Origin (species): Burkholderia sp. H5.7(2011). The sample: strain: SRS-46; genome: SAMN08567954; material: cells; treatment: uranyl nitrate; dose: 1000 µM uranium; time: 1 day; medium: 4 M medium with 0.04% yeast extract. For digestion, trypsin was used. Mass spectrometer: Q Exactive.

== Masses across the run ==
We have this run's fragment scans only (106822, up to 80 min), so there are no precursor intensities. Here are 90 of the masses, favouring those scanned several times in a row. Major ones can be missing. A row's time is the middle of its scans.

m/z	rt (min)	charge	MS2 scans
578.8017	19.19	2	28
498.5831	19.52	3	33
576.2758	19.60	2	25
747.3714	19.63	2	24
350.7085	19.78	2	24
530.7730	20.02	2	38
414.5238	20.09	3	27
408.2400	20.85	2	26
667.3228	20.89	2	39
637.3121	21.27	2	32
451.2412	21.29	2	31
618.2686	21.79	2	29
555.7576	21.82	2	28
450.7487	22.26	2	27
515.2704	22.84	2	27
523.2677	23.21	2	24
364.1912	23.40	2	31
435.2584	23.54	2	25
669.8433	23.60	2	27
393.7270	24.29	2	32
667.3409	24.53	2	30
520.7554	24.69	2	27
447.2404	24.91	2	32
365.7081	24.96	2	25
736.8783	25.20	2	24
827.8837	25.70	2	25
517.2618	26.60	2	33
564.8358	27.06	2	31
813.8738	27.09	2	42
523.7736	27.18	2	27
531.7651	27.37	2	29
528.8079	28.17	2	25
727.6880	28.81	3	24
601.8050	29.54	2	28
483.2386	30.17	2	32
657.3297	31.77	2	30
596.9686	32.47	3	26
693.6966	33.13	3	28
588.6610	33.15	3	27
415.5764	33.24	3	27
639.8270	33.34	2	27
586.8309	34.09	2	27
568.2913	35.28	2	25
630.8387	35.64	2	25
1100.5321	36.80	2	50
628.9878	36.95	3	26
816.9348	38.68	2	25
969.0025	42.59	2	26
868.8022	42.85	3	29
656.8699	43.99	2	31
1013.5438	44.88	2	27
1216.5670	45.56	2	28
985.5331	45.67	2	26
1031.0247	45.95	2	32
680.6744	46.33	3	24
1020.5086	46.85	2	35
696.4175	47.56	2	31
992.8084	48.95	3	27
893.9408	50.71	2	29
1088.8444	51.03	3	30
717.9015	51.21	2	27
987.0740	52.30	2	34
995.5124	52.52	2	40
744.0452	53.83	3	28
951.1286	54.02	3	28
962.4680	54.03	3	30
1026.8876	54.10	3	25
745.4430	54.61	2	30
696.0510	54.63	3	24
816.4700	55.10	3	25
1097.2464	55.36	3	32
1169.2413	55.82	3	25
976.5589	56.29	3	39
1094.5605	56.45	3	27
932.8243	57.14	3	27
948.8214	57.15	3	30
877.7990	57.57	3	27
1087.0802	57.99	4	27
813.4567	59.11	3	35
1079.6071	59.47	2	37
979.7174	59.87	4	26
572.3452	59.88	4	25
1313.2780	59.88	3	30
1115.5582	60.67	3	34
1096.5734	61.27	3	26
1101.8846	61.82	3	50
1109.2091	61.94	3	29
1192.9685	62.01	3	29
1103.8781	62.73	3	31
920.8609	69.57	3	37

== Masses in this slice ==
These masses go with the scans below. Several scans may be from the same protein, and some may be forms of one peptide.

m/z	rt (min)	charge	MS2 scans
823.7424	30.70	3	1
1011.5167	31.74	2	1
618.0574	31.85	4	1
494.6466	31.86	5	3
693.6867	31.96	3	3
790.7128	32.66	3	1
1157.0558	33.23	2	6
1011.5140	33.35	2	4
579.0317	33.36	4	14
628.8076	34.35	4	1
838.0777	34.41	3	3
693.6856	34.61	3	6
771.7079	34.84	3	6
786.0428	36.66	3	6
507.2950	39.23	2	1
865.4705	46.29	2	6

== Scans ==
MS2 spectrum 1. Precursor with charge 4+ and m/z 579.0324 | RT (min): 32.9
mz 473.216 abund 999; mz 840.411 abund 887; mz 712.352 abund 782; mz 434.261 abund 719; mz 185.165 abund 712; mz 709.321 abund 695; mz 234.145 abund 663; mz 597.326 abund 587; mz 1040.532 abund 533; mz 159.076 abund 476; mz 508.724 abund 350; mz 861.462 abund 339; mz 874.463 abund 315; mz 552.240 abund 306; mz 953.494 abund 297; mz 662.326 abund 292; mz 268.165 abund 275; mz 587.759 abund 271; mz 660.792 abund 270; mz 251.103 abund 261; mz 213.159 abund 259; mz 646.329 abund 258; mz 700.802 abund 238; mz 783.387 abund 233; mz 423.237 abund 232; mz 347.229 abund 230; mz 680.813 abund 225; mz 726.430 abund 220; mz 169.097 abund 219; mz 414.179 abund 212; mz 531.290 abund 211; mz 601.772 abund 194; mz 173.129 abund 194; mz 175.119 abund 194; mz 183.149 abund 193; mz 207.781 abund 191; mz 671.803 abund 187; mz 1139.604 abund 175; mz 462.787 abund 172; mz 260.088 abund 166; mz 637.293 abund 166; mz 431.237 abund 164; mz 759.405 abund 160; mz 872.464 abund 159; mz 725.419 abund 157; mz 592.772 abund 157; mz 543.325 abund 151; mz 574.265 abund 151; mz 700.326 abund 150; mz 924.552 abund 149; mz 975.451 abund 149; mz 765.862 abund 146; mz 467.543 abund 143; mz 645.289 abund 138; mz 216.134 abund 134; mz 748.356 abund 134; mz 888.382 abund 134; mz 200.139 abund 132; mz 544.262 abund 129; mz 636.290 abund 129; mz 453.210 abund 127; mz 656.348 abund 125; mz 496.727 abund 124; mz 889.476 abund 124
Fragment assignments:
* 159.076 = b2
* 216.134 = y2-H2O
* 234.145 = y2
* 260.088 = SGD internal
* 347.229 = y3
* 434.261 = y4
* 587.759 = b11++
* 597.326 = y5
* 637.293 = b12++
* 671.803 = b13-H2O++
* 680.813 = b13++
* 712.352 = y6
* 765.862 = b15++
* 783.387 = y7
* 840.411 = y8
* 953.494 = y9
* 1040.532 = y10
* 1139.604 = y11
Potential peptides:
1. ASGDTDAKYHQVSLGADYSLSK (high, 99%)
From: Porin (C5615_12355, A0A2S8IV55, Burkholderia cepacia)

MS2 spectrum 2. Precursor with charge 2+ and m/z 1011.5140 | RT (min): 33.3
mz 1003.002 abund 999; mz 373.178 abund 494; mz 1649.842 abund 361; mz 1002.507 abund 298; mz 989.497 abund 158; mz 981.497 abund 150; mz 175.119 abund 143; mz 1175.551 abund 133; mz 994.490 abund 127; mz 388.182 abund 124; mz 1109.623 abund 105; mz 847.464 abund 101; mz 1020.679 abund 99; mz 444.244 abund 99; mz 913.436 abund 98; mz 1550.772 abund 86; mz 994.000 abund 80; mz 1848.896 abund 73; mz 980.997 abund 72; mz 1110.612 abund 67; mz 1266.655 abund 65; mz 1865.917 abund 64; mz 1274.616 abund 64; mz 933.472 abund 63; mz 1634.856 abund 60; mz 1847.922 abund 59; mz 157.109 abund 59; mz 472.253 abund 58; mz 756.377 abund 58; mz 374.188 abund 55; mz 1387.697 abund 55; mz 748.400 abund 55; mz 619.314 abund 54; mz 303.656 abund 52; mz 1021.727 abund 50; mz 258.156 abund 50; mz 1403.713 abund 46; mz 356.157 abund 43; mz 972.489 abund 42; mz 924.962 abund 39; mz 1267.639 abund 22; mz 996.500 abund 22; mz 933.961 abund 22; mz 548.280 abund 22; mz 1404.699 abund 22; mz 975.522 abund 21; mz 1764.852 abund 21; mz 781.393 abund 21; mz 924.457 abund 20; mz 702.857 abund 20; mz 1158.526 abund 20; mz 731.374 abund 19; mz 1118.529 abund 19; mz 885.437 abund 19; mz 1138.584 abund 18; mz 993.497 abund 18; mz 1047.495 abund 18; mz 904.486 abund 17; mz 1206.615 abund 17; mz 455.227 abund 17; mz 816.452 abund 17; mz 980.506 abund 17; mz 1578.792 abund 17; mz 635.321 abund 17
Fragment assignments:
* 157.109 = y1-H2O
* 175.119 = y1
* 258.156 = b2
* 356.157 = b3-NH3
* 373.178 = b3
* 455.227 = b4-NH3
* 472.253 = b4
* 548.280 = y5
* 619.314 = y6
* 635.321 = b5
* 731.374 = b6-NH3
* 748.400 = b6
* 756.377 = y7
* 781.393 = b14++
* 924.457 = b17++
* 924.962 = y17-NH3++
* 933.472 = y17++
* 975.522 = b9
* 1002.507 = prec-H2O++
* 1003.002 = prec-NH3++
* 1047.495 = y9
* 1138.584 = b10
* 1266.655 = b11
* 1274.616 = y12
* 1387.697 = y13
* 1403.713 = b12
* 1550.772 = y14
* 1649.842 = y15
* 1764.852 = y16
* 1847.922 = b17
* 1848.896 = y17-NH3
* 1865.917 = y17
Potential peptides:
1. RTDVYLIGGYQHASGTQR (high, 99%)
From: Porin (C5615_12355, A0A2S8IV55, Burkholderia cepacia)

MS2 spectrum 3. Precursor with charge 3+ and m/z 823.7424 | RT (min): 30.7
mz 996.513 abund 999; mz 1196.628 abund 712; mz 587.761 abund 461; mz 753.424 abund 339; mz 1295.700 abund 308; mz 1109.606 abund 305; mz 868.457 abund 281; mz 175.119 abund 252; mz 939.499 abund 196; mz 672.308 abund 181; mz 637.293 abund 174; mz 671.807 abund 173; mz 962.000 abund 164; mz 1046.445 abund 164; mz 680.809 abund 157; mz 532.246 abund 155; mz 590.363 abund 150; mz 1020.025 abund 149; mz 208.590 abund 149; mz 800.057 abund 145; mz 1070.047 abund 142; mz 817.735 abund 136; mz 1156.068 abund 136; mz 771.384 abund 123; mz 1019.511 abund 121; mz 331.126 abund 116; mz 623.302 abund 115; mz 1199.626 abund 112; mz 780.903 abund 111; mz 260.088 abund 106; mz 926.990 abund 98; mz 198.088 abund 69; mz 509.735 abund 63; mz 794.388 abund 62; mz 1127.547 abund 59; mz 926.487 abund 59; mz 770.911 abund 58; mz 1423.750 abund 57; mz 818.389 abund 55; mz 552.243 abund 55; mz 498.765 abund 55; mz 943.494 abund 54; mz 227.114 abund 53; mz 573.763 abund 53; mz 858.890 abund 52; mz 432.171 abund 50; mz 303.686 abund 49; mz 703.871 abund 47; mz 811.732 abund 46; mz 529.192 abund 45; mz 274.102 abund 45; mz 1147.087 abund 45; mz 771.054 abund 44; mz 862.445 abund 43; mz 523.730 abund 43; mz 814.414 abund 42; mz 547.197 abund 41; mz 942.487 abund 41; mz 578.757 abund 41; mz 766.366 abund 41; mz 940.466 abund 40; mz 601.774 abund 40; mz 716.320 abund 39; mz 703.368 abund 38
Relative to scan 1, this peptide measures about 156.10 Da heavier. Recurring here: scan 1's b11++, b12++ and b13++. Moved by the same mass: scan 1's y4 to 590.363 (y5 here), y5 to 753.424 (y6 here), y6 to 868.457 (y7 here), y7 to 939.499 (y8 here), y8 to 996.513 (y9 here).
Fragment assignments:
* 175.119 = y1
* 198.088 = b3-H2O
* 260.088 = SGD internal
* 274.102 = GDT internal
* 331.126 = b4
* 432.171 = b5
* 498.765 = y9++
* 523.730 = b10++
* 529.192 = b6-H2O
* 547.197 = b6
* 578.757 = b11-H2O++
* 587.761 = b11++
* 590.363 = y5
* 637.293 = b12++
* 671.807 = b13-H2O++
* 672.308 = b13-NH3++
* 680.809 = b13++
* 703.368 = y13-H2O++
* 703.871 = y13-NH3++
* 753.424 = y6
* 780.903 = y14++
* 800.057 = y22+++
* 817.735 = prec-H2O+++
* 858.890 = b17++
* 862.445 = y15++
* 868.457 = y7
* 926.487 = y16++
* 926.990 = y16++ M+1
* 939.499 = y8
* 962.000 = y17++
* 996.513 = y9
* 1019.511 = y18++
* 1046.445 = b10
* 1070.047 = y19++
* 1109.606 = y10
* 1127.547 = y20++
* 1156.068 = y21++
* 1196.628 = y11
* 1295.700 = y12
* 1423.750 = y13
Potential peptides:
1. ASGDTDAKYHQVSLGADYSLSKR (high, 99%)
From: Porin (C5615_12355, A0A2S8IV55, Burkholderia cepacia)

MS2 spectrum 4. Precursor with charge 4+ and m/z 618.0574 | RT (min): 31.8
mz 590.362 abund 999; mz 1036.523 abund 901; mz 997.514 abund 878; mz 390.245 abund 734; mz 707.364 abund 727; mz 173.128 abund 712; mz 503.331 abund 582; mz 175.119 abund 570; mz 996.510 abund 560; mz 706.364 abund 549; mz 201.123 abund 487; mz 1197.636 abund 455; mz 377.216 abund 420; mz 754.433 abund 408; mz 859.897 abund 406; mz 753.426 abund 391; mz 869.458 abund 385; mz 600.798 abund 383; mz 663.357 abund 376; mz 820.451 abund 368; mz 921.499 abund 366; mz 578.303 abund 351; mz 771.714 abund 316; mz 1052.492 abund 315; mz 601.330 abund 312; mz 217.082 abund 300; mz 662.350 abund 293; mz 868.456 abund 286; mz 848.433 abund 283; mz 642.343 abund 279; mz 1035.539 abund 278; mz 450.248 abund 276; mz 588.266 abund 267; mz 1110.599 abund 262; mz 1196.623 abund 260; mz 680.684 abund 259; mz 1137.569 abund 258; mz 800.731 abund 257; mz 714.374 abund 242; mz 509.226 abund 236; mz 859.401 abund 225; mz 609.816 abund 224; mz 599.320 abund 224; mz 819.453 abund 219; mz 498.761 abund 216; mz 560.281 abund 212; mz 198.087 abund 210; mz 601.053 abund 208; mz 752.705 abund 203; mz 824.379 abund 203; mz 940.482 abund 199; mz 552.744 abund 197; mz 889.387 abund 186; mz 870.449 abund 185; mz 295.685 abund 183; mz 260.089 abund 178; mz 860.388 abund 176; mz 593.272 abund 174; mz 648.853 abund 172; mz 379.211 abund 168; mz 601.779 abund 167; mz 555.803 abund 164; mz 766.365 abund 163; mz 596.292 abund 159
Same neutral mass as scan 3, at another charge. Shared peaks include that scan's y1, y5, y6, y7, y9, y9++ and y11.
Fragment assignments:
* 175.119 = y1
* 198.087 = b3-H2O
* 260.089 = SGD internal
* 295.685 = y5++
* 377.216 = y6++
* 390.245 = y3
* 498.761 = y9++
* 503.331 = y4
* 590.362 = y5
* 753.426 = y6
* 868.456 = y7
* 996.510 = y9
* 1196.623 = y11
Potential peptides:
1. ASGDTDAKYHQVSLGADYSLSKR (fairly high, 90%)
From: Porin (C5615_12355, A0A2S8IV55, Burkholderia cepacia)

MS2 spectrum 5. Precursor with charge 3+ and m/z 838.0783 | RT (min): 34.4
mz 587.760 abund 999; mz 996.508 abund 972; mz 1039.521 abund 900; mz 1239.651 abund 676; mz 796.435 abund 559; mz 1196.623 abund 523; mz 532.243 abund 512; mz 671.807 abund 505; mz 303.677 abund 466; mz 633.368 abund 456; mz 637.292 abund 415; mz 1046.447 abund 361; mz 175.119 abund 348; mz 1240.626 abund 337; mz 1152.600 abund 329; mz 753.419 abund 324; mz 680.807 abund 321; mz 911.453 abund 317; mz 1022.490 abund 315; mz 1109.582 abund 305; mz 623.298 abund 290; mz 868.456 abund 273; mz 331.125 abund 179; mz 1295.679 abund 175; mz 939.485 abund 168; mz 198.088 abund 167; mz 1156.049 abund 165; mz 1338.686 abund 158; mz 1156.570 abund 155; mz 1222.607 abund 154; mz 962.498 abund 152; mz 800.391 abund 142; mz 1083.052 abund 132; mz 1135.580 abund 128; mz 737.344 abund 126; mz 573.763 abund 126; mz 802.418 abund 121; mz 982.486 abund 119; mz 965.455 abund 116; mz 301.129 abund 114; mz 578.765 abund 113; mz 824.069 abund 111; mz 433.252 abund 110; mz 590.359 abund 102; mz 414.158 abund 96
Compared with scan 3, this peptide measures about 43.01 Da heavier. Shared peaks include scan 3's b4, b10, b11++, b12++, b13++ and y1. Shifted by that mass: that scan's y5 to 633.368, y6 to 796.435, y7 to 911.453, y8 to 982.486, y9 to 1039.521.
Fragment assignments:
* 175.119 = y1
* 198.088 = b3-H2O
* 301.129 = YH internal
* 331.125 = b4
* 414.158 = b5-H2O
* 433.252 = y3
* 578.765 = b11-H2O++
* 587.760 = b11++
* 633.368 = y5
* 637.292 = b12++
* 671.807 = b13-H2O++
* 680.807 = b13++
* 737.344 = b14++
* 796.435 = y6
* 802.418 = y14++
* 911.453 = y7
* 939.485 = y16-NH3++
* 965.455 = y8-NH3
* 982.486 = y8
* 1022.490 = y9-NH3
* 1039.521 = y9
* 1046.447 = b10
* 1083.052 = y19-NH3++
* 1135.580 = y10-NH3
* 1152.600 = y10
* 1222.607 = y11-NH3
* 1239.651 = y11
* 1338.686 = y12
Potential peptides:
1. ASGDTDAKYHQVSLGADYSLSK(carb)R (fairly high, 90%)
From: Porin (C5615_12355, A0A2S8IV55, Burkholderia cepacia)

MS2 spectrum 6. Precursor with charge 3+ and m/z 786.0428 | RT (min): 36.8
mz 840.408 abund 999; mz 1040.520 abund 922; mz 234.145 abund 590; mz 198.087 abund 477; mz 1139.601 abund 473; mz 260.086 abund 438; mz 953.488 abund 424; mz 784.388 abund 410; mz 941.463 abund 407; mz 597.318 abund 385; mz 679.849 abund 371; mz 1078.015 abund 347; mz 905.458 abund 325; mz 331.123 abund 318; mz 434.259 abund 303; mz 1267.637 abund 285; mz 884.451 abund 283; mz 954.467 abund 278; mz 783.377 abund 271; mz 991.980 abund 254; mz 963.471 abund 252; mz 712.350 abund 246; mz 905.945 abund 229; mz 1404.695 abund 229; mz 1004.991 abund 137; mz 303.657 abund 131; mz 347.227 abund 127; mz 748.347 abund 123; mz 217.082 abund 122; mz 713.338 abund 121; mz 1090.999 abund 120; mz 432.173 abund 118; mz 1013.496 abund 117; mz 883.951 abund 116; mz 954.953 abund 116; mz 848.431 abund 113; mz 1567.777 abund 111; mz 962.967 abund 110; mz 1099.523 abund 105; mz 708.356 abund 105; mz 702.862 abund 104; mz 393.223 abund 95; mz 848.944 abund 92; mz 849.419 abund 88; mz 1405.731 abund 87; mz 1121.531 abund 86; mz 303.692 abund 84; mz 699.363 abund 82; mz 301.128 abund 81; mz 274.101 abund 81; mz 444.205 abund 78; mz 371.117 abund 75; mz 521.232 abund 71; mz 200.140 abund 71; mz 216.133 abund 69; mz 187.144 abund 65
Compared with scan 1, this peptide measures about 43.01 Da heavier. The peaks in common include scan 1's y4, y5, y6, y7, y8, y9, y10 and y11.
Fragment assignments:
* 198.087 = b3-H2O
* 216.133 = y2-H2O
* 217.082 = DT internal
* 234.145 = y2
* 260.086 = SGD internal
* 274.101 = GDT internal
* 301.128 = YH internal
* 331.123 = b4
* 347.227 = y3
* 432.173 = b5
* 434.259 = y4
* 521.232 = DAK(carb)Y internal
* 597.318 = y5
* 702.862 = y13++
* 712.350 = y6
* 783.377 = y7
* 784.388 = y14++
* 840.408 = y8
* 905.458 = y16++
* 953.488 = y9
* 954.467 = y17-NH3++
* 962.967 = y17++
* 1004.991 = y18-NH3++
* 1013.496 = y18++
* 1040.520 = y10
* 1090.999 = y20-NH3++
* 1099.523 = y20++
* 1139.601 = y11
* 1267.637 = y12
* 1404.695 = y13
* 1567.777 = y14
Potential peptides:
1. ASGDTDAK(carb)YHQVSLGADYSLSK (fairly high, 90%)
From: Porin (C5615_12355, A0A2S8IV55, Burkholderia cepacia)

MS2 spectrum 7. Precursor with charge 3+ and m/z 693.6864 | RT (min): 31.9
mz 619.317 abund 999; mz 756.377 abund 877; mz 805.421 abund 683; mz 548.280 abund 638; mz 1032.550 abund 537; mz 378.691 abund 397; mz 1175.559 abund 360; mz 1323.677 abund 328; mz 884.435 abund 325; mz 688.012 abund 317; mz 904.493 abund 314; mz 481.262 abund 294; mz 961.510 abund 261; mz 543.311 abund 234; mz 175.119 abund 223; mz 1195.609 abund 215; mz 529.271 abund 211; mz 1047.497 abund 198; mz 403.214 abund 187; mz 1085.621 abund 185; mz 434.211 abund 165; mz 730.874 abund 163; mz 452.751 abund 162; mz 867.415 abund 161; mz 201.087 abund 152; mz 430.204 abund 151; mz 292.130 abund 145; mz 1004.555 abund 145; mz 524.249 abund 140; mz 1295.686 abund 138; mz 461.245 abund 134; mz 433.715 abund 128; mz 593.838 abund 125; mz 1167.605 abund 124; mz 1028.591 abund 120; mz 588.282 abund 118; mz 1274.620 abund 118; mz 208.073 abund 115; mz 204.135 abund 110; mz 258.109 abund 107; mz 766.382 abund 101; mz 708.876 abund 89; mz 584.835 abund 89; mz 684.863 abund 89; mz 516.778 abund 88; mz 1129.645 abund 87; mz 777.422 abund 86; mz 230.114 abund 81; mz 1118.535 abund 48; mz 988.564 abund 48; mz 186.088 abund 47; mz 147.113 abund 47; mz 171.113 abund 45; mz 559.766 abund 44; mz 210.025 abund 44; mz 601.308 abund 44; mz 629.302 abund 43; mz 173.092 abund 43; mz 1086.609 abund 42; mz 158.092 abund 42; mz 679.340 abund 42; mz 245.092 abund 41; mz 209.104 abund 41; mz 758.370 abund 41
Against scan 2, the neutral mass is about 57.02 Da heavier. Shared peaks include scan 2's y1, y5, y6, y7, y9 and y12. Moved by the same mass: scan 2's b3 to 430.204, b4 to 529.271, b6 to 805.421, b9 to 1032.550, b10 to 1195.609.
Fragment assignments:
* 158.092 = y1-NH3
* 171.113 = IG internal
* 175.119 = y1
* 209.104 = HA internal
* 230.114 = TQ internal
* 292.130 = YQ internal
* 378.691 = y7++
* 403.214 = b6++
* 430.204 = b3
* 433.715 = y8-H2O++
* 434.211 = y8-NH3++
* 461.245 = y4
* 516.778 = b9++
* 524.249 = y9++
* 529.271 = b4
* 548.280 = y5
* 601.308 = y6-H2O
* 619.317 = y6
* 629.302 = y12-NH3++
* 688.012 = prec-NH3+++
* 730.874 = b12++
* 756.377 = y7
* 766.382 = b13++
* 777.422 = a6
* 805.421 = b6
* 867.415 = y8-NH3
* 884.435 = y8
* 1004.555 = a9
* 1032.550 = b9
* 1047.497 = y9
* 1195.609 = b10
* 1274.620 = y12
* 1323.677 = b11
Potential peptides:
1. RTD(cam)VYLIGGYQHASGTQR (medium, 65%)
2. (cam)-RTDVYLIGGYQHASGTQR (very low, 5%)
These differ only in where the modification sits.
From: Porin (C5615_12355, A0A2S8IV55, Burkholderia cepacia), if the peptide is right

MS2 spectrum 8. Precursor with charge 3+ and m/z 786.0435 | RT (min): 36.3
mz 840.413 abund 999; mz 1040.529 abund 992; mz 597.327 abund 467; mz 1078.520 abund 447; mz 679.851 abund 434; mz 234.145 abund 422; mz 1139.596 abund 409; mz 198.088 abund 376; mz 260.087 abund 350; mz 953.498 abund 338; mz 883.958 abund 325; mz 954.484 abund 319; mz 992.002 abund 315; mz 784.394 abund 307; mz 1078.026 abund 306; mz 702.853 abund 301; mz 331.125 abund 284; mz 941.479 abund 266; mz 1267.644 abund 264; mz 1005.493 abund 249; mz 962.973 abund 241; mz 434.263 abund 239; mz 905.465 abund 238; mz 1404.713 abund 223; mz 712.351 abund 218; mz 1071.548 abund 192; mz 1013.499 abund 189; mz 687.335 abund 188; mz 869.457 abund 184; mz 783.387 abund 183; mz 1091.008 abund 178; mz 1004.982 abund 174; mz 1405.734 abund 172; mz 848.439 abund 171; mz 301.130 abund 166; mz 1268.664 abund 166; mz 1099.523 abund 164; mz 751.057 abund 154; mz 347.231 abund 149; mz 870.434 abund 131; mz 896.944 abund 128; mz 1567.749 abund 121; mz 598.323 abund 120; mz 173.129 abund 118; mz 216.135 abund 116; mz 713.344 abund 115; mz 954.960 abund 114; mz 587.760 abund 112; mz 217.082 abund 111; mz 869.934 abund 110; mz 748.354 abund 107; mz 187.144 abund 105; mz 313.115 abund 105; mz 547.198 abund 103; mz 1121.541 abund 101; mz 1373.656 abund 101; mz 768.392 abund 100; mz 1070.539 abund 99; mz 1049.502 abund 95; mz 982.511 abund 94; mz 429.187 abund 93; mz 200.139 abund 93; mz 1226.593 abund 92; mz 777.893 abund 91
Same precursor as scan 6. The peaks in common include that scan's y12, y13, y13++, y14++, y16++, y17++, y18++ and y20++.
Fragment assignments:
* 198.088 = b3-H2O
* 216.135 = y2-H2O
* 217.082 = DT internal
* 234.145 = y2
* 260.087 = SGD internal
* 301.130 = YH internal
* 313.115 = b4-H2O
* 331.125 = b4
* 347.231 = y3
* 429.187 = YHQ internal
* 434.263 = y4
* 547.198 = b6
* 597.327 = y5
* 702.853 = y13++
* 712.351 = y6
* 783.387 = y7
* 784.394 = y14++
* 840.413 = y8
* 869.934 = y15++
* 870.434 = y15++ M+1
* 896.944 = y16-NH3++
* 905.465 = y16++
* 953.498 = y9
* 962.973 = y17++
* 1004.982 = y18-NH3++
* 1013.499 = y18++
* 1040.529 = y10
* 1091.008 = y20-NH3++
* 1099.523 = y20++
* 1139.596 = y11
* 1267.644 = y12
* 1404.713 = y13
Potential peptides:
1. ASGDTDAK(carb)YHQVSLGADYSLSK (fairly high, 90%)
From: Porin (C5615_12355, A0A2S8IV55, Burkholderia cepacia)

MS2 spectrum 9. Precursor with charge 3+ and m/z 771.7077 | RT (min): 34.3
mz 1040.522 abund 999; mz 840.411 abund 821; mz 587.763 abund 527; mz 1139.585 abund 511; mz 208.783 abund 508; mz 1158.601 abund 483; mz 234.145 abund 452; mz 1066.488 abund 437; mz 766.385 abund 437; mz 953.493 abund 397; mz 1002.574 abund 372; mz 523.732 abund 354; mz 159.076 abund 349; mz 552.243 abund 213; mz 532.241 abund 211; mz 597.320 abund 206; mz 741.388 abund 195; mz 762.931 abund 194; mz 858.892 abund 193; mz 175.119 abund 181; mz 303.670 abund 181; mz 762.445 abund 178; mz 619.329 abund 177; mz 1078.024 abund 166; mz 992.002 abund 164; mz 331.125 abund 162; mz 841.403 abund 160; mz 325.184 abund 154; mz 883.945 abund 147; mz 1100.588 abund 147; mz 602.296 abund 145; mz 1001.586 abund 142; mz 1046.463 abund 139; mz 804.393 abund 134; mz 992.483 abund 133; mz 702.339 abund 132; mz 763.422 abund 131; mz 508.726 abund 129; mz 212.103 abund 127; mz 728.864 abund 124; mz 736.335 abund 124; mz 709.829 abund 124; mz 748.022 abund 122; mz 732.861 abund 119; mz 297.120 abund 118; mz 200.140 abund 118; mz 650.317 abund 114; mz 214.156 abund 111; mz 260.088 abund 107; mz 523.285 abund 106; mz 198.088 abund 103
Same neutral mass as scan 1, at another charge. Shared peaks include that scan's b2, b11++, y2, y5, y8, y9, y10 and y11.
Fragment assignments:
* 159.076 = b2
* 198.088 = b3-H2O
* 200.140 = AK internal
* 234.145 = y2
* 260.088 = SGD internal
* 331.125 = b4
* 523.732 = b10++
* 587.763 = b11++
* 597.320 = y5
* 748.022 = y21+++
* 840.411 = y8
* 858.892 = b17++
* 883.945 = y16++
* 953.493 = y9
* 992.002 = y18++
* 1040.522 = y10
* 1046.463 = b10
* 1078.024 = y20++
* 1139.585 = y11
Potential peptides:
1. ASGDTDAKYHQVSLGADYSLSK (fairly high, 90%)
From: Porin (C5615_12355, A0A2S8IV55, Burkholderia cepacia)

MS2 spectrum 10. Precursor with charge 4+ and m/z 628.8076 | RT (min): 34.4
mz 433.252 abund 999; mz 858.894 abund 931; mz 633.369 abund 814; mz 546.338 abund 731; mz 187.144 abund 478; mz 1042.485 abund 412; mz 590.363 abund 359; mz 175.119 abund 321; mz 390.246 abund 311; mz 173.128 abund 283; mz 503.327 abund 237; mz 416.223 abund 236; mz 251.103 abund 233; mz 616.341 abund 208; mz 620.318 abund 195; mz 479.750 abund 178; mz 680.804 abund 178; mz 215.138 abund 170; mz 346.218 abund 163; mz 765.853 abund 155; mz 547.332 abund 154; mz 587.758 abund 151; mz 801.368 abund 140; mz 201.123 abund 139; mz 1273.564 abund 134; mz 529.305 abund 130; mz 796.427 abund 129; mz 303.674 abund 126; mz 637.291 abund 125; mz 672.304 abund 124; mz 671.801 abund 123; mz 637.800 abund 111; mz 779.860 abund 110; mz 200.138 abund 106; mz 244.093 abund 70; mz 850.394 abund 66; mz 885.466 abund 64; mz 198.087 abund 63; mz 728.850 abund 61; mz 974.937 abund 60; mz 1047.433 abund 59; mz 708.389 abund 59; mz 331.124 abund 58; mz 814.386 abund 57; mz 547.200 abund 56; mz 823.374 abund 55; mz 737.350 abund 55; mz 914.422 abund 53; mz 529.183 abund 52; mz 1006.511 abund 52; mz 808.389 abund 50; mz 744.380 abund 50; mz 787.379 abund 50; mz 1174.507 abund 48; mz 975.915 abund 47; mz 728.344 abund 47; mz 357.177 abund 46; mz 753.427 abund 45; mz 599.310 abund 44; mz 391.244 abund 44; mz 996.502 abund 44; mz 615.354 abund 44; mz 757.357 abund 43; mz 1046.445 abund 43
Same neutral mass as scan 5, at another charge and at about the same time. Shared peaks include scan 5's b11++, b12++, b13++, b14++, y1, y3, y5 and y6.
Fragment assignments:
* 173.128 = SL-CO internal
* 175.119 = y1
* 198.087 = b3-H2O
* 200.138 = AK internal
* 201.123 = SL internal
* 244.093 = GAD internal
* 251.103 = YS internal
* 331.124 = b4
* 346.218 = y2
* 357.177 = LGAD internal
* 416.223 = y3-NH3
* 433.252 = y3
* 529.183 = b6-H2O
* 529.305 = y4-NH3
* 546.338 = y4
* 547.200 = b6
* 587.758 = b11++
* 615.354 = y5-H2O
* 616.341 = y5-NH3
* 620.318 = y11++
* 633.369 = y5
* 637.291 = b12++
* 671.801 = b13-H2O++
* 672.304 = b13-NH3++
* 680.804 = b13++
* 728.344 = b14-H2O++
* 728.850 = b14-NH3++
* 737.350 = b14++
* 757.357 = b15-NH3++
* 765.853 = b15++
* 796.427 = y6
* 801.368 = b16++
* 814.386 = y22+++
* 850.394 = b17-NH3++
* 858.894 = b17++
* 974.937 = b19-H2O++
* 1046.445 = b10
* 1174.507 = b11
* 1273.564 = b12
Potential peptides:
1. ASGDTDAKYHQVSLGADYSLSK(carb)R (fairly high, 90%)
From: Porin (C5615_12355, A0A2S8IV55, Burkholderia cepacia)

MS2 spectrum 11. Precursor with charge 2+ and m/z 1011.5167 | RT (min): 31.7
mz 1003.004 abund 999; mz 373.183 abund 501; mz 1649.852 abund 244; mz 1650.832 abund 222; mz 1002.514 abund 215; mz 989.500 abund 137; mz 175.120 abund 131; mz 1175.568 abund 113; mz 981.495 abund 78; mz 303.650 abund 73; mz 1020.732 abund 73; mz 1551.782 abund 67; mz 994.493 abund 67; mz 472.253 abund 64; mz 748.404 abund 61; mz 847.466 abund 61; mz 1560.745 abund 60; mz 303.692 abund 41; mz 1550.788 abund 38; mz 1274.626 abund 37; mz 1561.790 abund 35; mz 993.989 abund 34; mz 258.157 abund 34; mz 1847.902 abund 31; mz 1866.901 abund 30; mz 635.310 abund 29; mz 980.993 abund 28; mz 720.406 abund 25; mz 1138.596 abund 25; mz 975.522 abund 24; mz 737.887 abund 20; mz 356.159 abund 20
The same precursor as scan 2, but 2 min earlier. The peaks in common include that scan's b6, b9, b10, b17, y1, y12, y14 and y15.
Fragment assignments:
* 175.120 = y1
* 258.157 = b2
* 356.159 = b3-NH3
* 373.183 = b3
* 472.253 = b4
* 635.310 = b5
* 720.406 = a6
* 737.887 = b13++
* 748.404 = b6
* 975.522 = b9
* 1002.514 = prec-H2O++
* 1003.004 = prec-NH3++
* 1138.596 = b10
* 1274.626 = y12
* 1550.788 = y14
* 1551.782 = y14 M+1
* 1561.790 = b14
* 1649.852 = y15
* 1847.902 = b17
Potential peptides:
1. RTDVYLIGGYQHASGTQR (high, 99%)
From: Porin (C5615_12355, A0A2S8IV55, Burkholderia cepacia)

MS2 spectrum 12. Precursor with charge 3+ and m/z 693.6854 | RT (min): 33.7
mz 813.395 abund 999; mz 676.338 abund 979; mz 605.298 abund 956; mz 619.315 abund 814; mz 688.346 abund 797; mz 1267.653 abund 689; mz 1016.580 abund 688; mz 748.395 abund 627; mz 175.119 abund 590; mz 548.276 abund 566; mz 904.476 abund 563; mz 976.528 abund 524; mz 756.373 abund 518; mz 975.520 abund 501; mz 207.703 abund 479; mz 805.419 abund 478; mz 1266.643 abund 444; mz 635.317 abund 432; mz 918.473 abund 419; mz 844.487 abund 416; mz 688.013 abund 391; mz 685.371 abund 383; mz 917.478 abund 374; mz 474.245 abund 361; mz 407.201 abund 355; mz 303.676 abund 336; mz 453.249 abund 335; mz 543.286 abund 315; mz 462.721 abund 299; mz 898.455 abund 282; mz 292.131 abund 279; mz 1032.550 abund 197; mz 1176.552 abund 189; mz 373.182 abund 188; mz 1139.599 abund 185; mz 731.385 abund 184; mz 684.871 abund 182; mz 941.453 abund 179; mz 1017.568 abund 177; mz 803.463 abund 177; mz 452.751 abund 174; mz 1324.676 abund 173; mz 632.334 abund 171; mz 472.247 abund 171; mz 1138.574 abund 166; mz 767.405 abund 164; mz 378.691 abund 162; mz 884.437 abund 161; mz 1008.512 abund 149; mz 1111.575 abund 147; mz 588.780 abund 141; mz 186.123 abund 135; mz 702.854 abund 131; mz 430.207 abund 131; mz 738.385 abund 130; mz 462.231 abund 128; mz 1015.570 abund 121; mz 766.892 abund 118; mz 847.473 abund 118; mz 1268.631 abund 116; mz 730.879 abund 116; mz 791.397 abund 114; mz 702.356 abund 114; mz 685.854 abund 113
Against scan 11, this peptide measures about 57.02 Da heavier. Recurring here: that scan's b3, b4, b5, b6, b9, b10 and y1.
Fragment assignments:
* 175.119 = y1
* 373.182 = b3
* 407.201 = y7++
* 462.231 = y8-H2O++
* 462.721 = y8-NH3++
* 472.247 = b4
* 548.276 = y5
* 619.315 = y6
* 635.317 = b5
* 688.013 = prec-NH3+++
* 688.346 = prec-NH3+++ M+1
* 730.879 = b12++
* 731.385 = b12++ M+1
* 748.395 = b6
* 813.395 = y7
* 941.453 = y8
* 975.520 = b9
* 976.528 = b9 M+1
* 1138.574 = b10
* 1266.643 = b11
* 1267.653 = b11 M+1
Potential peptides:
1. RTDVYLIGGYQH(cam)ASGTQR (low, 50%)
From: Porin (C5615_12355, A0A2S8IV55, Burkholderia cepacia), if the peptide is right

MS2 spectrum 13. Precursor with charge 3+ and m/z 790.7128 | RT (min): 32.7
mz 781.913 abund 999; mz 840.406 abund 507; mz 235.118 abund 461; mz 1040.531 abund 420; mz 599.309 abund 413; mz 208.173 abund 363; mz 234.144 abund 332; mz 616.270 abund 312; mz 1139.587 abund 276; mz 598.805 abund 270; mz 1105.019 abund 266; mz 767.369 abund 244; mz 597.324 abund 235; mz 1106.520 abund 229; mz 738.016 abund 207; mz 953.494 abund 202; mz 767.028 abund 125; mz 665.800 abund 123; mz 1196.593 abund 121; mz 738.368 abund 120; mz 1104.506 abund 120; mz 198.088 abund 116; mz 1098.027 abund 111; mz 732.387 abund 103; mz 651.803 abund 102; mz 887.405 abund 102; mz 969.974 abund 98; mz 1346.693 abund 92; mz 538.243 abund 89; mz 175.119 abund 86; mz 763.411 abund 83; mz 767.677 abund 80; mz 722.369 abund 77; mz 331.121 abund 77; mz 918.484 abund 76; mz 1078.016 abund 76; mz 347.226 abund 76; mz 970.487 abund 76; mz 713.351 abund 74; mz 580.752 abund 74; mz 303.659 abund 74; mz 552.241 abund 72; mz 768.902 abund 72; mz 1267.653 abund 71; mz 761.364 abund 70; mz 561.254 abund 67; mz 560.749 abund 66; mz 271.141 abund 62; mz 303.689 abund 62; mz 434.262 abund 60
Fragment assignments:
* 198.088 = b3-H2O
* 234.144 = y2
* 331.121 = b4
* 347.226 = y3
* 434.262 = y4
* 552.241 = b10++
* 597.324 = y5
* 616.270 = b11++
* 665.800 = b12++
* 722.369 = y13-H2O++
* 738.016 = y20+++
* 767.028 = y21+++
* 767.369 = y21+++ M+1
* 840.406 = y8
* 887.405 = b17++
* 953.494 = y9
* 969.974 = y17++
* 1040.531 = y10
* 1078.016 = y19++
* 1098.027 = y20-NH3++
* 1106.520 = y20++
* 1139.587 = y11
* 1267.653 = y12
Potential peptides:
1. ASGDTDAKYH(cam)QVSLGADYSLSK (low, 45%)
2. ASGDTD(cam)AKYHQVSLGADYSLSK (very low, 20%)
3. ASGDTDAK(cam)YHQVSLGADYSLSK (very low, 5%)
These differ only in where the modification sits.
From: Porin (C5615_12355, A0A2S8IV55, Burkholderia cepacia), if the peptide is right

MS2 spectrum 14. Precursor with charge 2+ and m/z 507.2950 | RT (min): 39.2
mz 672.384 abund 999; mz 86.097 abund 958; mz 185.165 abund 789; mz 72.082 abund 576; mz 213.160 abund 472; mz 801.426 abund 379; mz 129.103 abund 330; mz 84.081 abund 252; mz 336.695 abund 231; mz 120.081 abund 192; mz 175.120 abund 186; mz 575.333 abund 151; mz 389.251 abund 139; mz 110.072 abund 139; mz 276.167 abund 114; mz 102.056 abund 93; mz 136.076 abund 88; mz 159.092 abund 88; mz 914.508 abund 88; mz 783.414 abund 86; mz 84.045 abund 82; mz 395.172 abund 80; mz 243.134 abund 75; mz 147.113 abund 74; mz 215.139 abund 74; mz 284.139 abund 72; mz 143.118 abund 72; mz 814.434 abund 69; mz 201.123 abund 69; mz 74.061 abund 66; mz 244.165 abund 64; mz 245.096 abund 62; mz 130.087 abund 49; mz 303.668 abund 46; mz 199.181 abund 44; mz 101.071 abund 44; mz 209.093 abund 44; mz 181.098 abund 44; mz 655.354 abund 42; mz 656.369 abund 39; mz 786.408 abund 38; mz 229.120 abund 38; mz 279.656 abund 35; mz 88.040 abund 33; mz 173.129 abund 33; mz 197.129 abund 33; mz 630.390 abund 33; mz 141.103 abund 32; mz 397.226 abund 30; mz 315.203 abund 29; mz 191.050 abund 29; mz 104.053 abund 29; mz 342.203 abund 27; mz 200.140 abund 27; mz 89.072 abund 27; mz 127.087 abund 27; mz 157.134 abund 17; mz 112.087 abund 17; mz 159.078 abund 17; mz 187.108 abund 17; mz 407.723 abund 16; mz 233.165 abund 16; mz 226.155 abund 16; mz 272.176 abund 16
Fragment assignments:
* 72.082 = immonium V
* 74.061 = immonium T
* 84.045 = immonium E-H2O
* 86.097 = immonium L/I
* 102.056 = immonium E
* 112.087 = immonium R-NH3
* 159.092 = immonium W
* 175.120 = y1
* 185.165 = a2
* 197.129 = LT-H2O internal
* 213.160 = b2
* 215.139 = LT internal
* 243.134 = LE internal
* 276.167 = y2
* 279.656 = y4-NH3++
* 284.139 = PW internal
* 336.695 = y5++
* 342.203 = b3
* 389.251 = y3
* 397.226 = PWL internal
* 575.333 = y4
* 655.354 = y5-NH3
* 672.384 = y5
* 783.414 = y6-H2O
* 801.426 = y6
* 914.508 = y7
Potential peptides:
1. VLEPWLTR (high, 99%)
From: Uncharacterized protein (WT26_13310, A0A1B4PSH9, Burkholderia cepacia)

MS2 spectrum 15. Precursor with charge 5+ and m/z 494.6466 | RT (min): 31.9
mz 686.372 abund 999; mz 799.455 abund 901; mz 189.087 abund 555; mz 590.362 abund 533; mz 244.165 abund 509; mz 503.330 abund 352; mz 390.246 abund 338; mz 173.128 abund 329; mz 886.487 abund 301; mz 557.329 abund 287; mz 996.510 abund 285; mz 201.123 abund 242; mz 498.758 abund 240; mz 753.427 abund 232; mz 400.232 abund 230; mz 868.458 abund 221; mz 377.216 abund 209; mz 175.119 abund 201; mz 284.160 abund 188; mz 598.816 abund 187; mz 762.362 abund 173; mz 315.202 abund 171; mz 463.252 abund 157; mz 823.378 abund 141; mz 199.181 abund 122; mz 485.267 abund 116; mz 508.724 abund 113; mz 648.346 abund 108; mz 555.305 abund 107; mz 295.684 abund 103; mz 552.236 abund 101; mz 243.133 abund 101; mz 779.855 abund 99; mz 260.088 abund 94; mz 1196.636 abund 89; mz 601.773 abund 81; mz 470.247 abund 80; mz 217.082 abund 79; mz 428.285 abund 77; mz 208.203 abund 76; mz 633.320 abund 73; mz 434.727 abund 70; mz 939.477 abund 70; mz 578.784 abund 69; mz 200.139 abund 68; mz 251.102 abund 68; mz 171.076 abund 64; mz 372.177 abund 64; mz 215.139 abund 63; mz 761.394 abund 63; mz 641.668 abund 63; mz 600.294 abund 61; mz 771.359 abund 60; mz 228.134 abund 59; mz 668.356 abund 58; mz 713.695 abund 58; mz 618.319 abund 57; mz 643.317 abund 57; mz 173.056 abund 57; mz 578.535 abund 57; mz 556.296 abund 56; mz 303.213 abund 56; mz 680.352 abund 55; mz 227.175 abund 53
The same neutral mass as scan 4, at another charge and at about the same time. Shared peaks include scan 4's y5, y5++, y6, y6++, y7, y9, y9++ and y11.
Fragment assignments:
* 175.119 = y1
* 260.088 = SGD internal
* 295.684 = y5++
* 303.213 = y2
* 377.216 = y6++
* 390.246 = y3
* 434.727 = y7++
* 470.247 = y8++
* 498.758 = y9++
* 503.330 = y4
* 555.305 = y10++
* 590.362 = y5
* 598.816 = y11++
* 641.668 = y17+++
* 648.346 = y12++
* 713.695 = y19+++
* 753.427 = y6
* 868.458 = y7
* 939.477 = y8
* 996.510 = y9
* 1196.636 = y11
Potential peptides:
1. ASGDTDAKYHQVSLGADYSLSKR (high, 99%)
From: Porin (C5615_12355, A0A2S8IV55, Burkholderia cepacia)

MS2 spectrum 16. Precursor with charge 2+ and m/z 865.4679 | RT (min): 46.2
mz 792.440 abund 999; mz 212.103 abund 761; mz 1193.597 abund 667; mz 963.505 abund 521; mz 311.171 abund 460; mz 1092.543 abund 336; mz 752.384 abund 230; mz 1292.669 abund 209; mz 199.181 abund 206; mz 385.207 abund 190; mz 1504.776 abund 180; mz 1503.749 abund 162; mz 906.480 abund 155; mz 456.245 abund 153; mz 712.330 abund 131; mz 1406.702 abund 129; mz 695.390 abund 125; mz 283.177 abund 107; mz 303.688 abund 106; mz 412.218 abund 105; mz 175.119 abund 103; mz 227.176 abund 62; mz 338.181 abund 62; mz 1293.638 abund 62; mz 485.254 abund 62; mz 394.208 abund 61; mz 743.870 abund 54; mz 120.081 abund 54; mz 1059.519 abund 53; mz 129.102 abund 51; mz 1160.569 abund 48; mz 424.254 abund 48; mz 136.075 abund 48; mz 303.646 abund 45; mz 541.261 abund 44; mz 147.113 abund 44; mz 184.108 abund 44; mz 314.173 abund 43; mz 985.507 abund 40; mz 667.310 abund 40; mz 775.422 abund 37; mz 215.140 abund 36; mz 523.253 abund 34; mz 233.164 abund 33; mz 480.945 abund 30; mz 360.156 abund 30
Fragment assignments:
* 120.081 = immonium F
* 136.075 = immonium Y
* 175.119 = y1
* 184.108 = PN-CO internal
* 199.181 = a2
* 212.103 = PN internal
* 227.176 = b2
* 311.171 = PNV internal
* 338.181 = y2
* 412.218 = PNVT internal
* 424.254 = LPNV internal
* 485.254 = y3
* 541.261 = PNVTE internal
* 695.390 = y5
* 743.870 = y13-NH3++
* 752.384 = y13++
* 775.422 = y6-NH3
* 792.440 = y6
* 906.480 = y7
* 963.505 = y8
* 1092.543 = y9
* 1193.597 = y10
* 1292.669 = y11
* 1406.702 = y12
* 1503.749 = y13
Potential peptides:
1. LLPNVTEGNPPLFYR (high, 99%)
From: Elongation factor G (fusA, A0A1B4PYP3, Burkholderia cepacia)

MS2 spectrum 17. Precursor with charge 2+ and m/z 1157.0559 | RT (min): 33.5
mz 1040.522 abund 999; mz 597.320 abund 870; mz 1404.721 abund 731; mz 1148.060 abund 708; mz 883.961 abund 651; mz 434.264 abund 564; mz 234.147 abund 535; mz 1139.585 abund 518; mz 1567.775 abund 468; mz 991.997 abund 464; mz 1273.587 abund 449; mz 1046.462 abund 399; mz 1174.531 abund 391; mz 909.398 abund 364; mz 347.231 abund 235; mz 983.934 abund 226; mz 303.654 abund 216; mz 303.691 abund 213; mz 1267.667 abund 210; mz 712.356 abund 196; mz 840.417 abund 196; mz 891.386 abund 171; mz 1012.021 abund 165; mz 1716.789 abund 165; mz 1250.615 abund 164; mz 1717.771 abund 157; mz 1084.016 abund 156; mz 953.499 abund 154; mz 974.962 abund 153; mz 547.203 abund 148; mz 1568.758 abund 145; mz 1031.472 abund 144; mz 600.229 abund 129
The same neutral mass as scan 1, in a different charge state. The peaks in common include that scan's y3, y4, y5, y6, y8, y9, y10 and y11.
Fragment assignments:
* 234.147 = y2
* 347.231 = y3
* 434.264 = y4
* 547.203 = b6
* 597.320 = y5
* 600.229 = b7-H2O
* 712.356 = y6
* 840.417 = y8
* 883.961 = y16++
* 891.386 = b9-H2O
* 909.398 = b9
* 953.499 = y9
* 983.934 = b19++
* 991.997 = y18++
* 1031.472 = b20-H2O++
* 1040.522 = y10
* 1046.462 = b10
* 1084.016 = b21++
* 1139.585 = y11
* 1148.060 = prec-H2O++
* 1174.531 = b11
* 1250.615 = y12-NH3
* 1267.667 = y12
* 1273.587 = b12
* 1404.721 = y13
* 1567.775 = y14
* 1716.789 = b17
Potential peptides:
1. ASGDTDAKYHQVSLGADYSLSK (high, 99%)
From: Porin (C5615_12355, A0A2S8IV55, Burkholderia cepacia)

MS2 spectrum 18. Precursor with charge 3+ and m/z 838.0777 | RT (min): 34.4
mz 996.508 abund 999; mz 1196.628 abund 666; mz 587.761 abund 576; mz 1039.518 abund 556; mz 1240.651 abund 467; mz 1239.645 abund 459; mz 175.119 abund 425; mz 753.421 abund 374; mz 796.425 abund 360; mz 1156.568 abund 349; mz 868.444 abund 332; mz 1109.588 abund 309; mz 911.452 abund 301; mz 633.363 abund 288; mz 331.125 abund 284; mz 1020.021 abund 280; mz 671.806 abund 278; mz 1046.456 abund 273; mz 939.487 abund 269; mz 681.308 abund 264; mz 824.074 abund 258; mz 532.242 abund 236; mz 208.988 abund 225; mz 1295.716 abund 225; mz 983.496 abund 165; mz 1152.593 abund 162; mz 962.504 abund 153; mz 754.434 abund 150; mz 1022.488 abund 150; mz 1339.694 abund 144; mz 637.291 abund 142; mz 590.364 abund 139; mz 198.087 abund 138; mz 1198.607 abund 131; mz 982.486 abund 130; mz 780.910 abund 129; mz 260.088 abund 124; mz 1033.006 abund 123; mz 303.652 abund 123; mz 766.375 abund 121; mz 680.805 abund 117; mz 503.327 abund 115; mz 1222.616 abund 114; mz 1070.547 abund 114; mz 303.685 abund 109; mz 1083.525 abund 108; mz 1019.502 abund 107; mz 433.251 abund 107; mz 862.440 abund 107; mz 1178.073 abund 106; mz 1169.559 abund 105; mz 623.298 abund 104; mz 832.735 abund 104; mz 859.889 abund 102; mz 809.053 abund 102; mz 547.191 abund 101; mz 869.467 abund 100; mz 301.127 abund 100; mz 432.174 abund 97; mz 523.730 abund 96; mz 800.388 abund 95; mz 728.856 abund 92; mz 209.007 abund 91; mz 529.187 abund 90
Same precursor as scan 5 and at about the same time. The peaks in common include that scan's y3, y5, y6, y7, y8, y9, y10 and y11.
Fragment assignments:
* 175.119 = y1
* 198.087 = b3-H2O
* 260.088 = SGD internal
* 301.127 = YH internal
* 331.125 = b4
* 432.174 = b5
* 433.251 = y3
* 523.730 = b10++
* 529.187 = b6-H2O
* 547.191 = b6
* 587.761 = b11++
* 633.363 = y5
* 637.291 = b12++
* 671.806 = b13-H2O++
* 680.805 = b13++
* 766.375 = y20+++
* 796.425 = y6
* 911.452 = y7
* 939.487 = y16-NH3++
* 982.486 = y8
* 983.496 = y17++
* 1022.488 = y9-NH3
* 1039.518 = y9
* 1046.456 = b10
* 1152.593 = y10
* 1169.559 = b22++
* 1222.616 = y11-NH3
* 1239.645 = y11
* 1240.651 = y11 M+1
Potential peptides:
1. ASGDTDAKYHQVSLGADYSLSK(carb)R (fairly high, 85%)
From: Porin (C5615_12355, A0A2S8IV55, Burkholderia cepacia)

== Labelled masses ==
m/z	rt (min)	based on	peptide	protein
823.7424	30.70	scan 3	ASGDTDAKYHQVSLGADYSLSKR	Porin (A0A2S8IV55)
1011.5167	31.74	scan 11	RTDVYLIGGYQHASGTQR	Porin (A0A2S8IV55)
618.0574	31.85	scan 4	ASGDTDAKYHQVSLGADYSLSKR	Porin (A0A2S8IV55)
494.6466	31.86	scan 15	ASGDTDAKYHQVSLGADYSLSKR	Porin (A0A2S8IV55)
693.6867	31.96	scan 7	RTD(cam)VYLIGGYQHASGTQR (uncertain)	Porin (A0A2S8IV55), if the peptide is right
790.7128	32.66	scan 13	ASGDTDAKYH(cam)QVSLGADYSLSK (only a guess)	Porin (A0A2S8IV55), if the peptide is right
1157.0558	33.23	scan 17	ASGDTDAKYHQVSLGADYSLSK	Porin (A0A2S8IV55)
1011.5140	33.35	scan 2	RTDVYLIGGYQHASGTQR	Porin (A0A2S8IV55)
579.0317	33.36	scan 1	ASGDTDAKYHQVSLGADYSLSK	Porin (A0A2S8IV55)
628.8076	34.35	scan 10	ASGDTDAKYHQVSLGADYSLSK(carb)R	Porin (A0A2S8IV55)
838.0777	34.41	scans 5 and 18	ASGDTDAKYHQVSLGADYSLSK(carb)R	Porin (A0A2S8IV55)
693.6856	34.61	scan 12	RTDVYLIGGYQH(cam)ASGTQR (uncertain)	Porin (A0A2S8IV55), if the peptide is right
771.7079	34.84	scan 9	ASGDTDAKYHQVSLGADYSLSK	Porin (A0A2S8IV55)
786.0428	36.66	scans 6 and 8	ASGDTDAK(carb)YHQVSLGADYSLSK	Porin (A0A2S8IV55)
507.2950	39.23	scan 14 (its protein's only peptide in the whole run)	VLEPWLTR	Uncharacterized protein (A0A1B4PSH9) (rests on one peptide)
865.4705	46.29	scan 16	LLPNVTEGNPPLFYR	fusA

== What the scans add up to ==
- Scans 1, 2, 3, 4, 5, 6, 8, 9, 10, 11, 15, 17 and 18: 3 peptides of Porin (C5615_12355, A0A2S8IV55, Burkholderia cepacia). These scans cover residues 316-355 of its 390 residues. Scans 7, 12 and 13 may belong here too.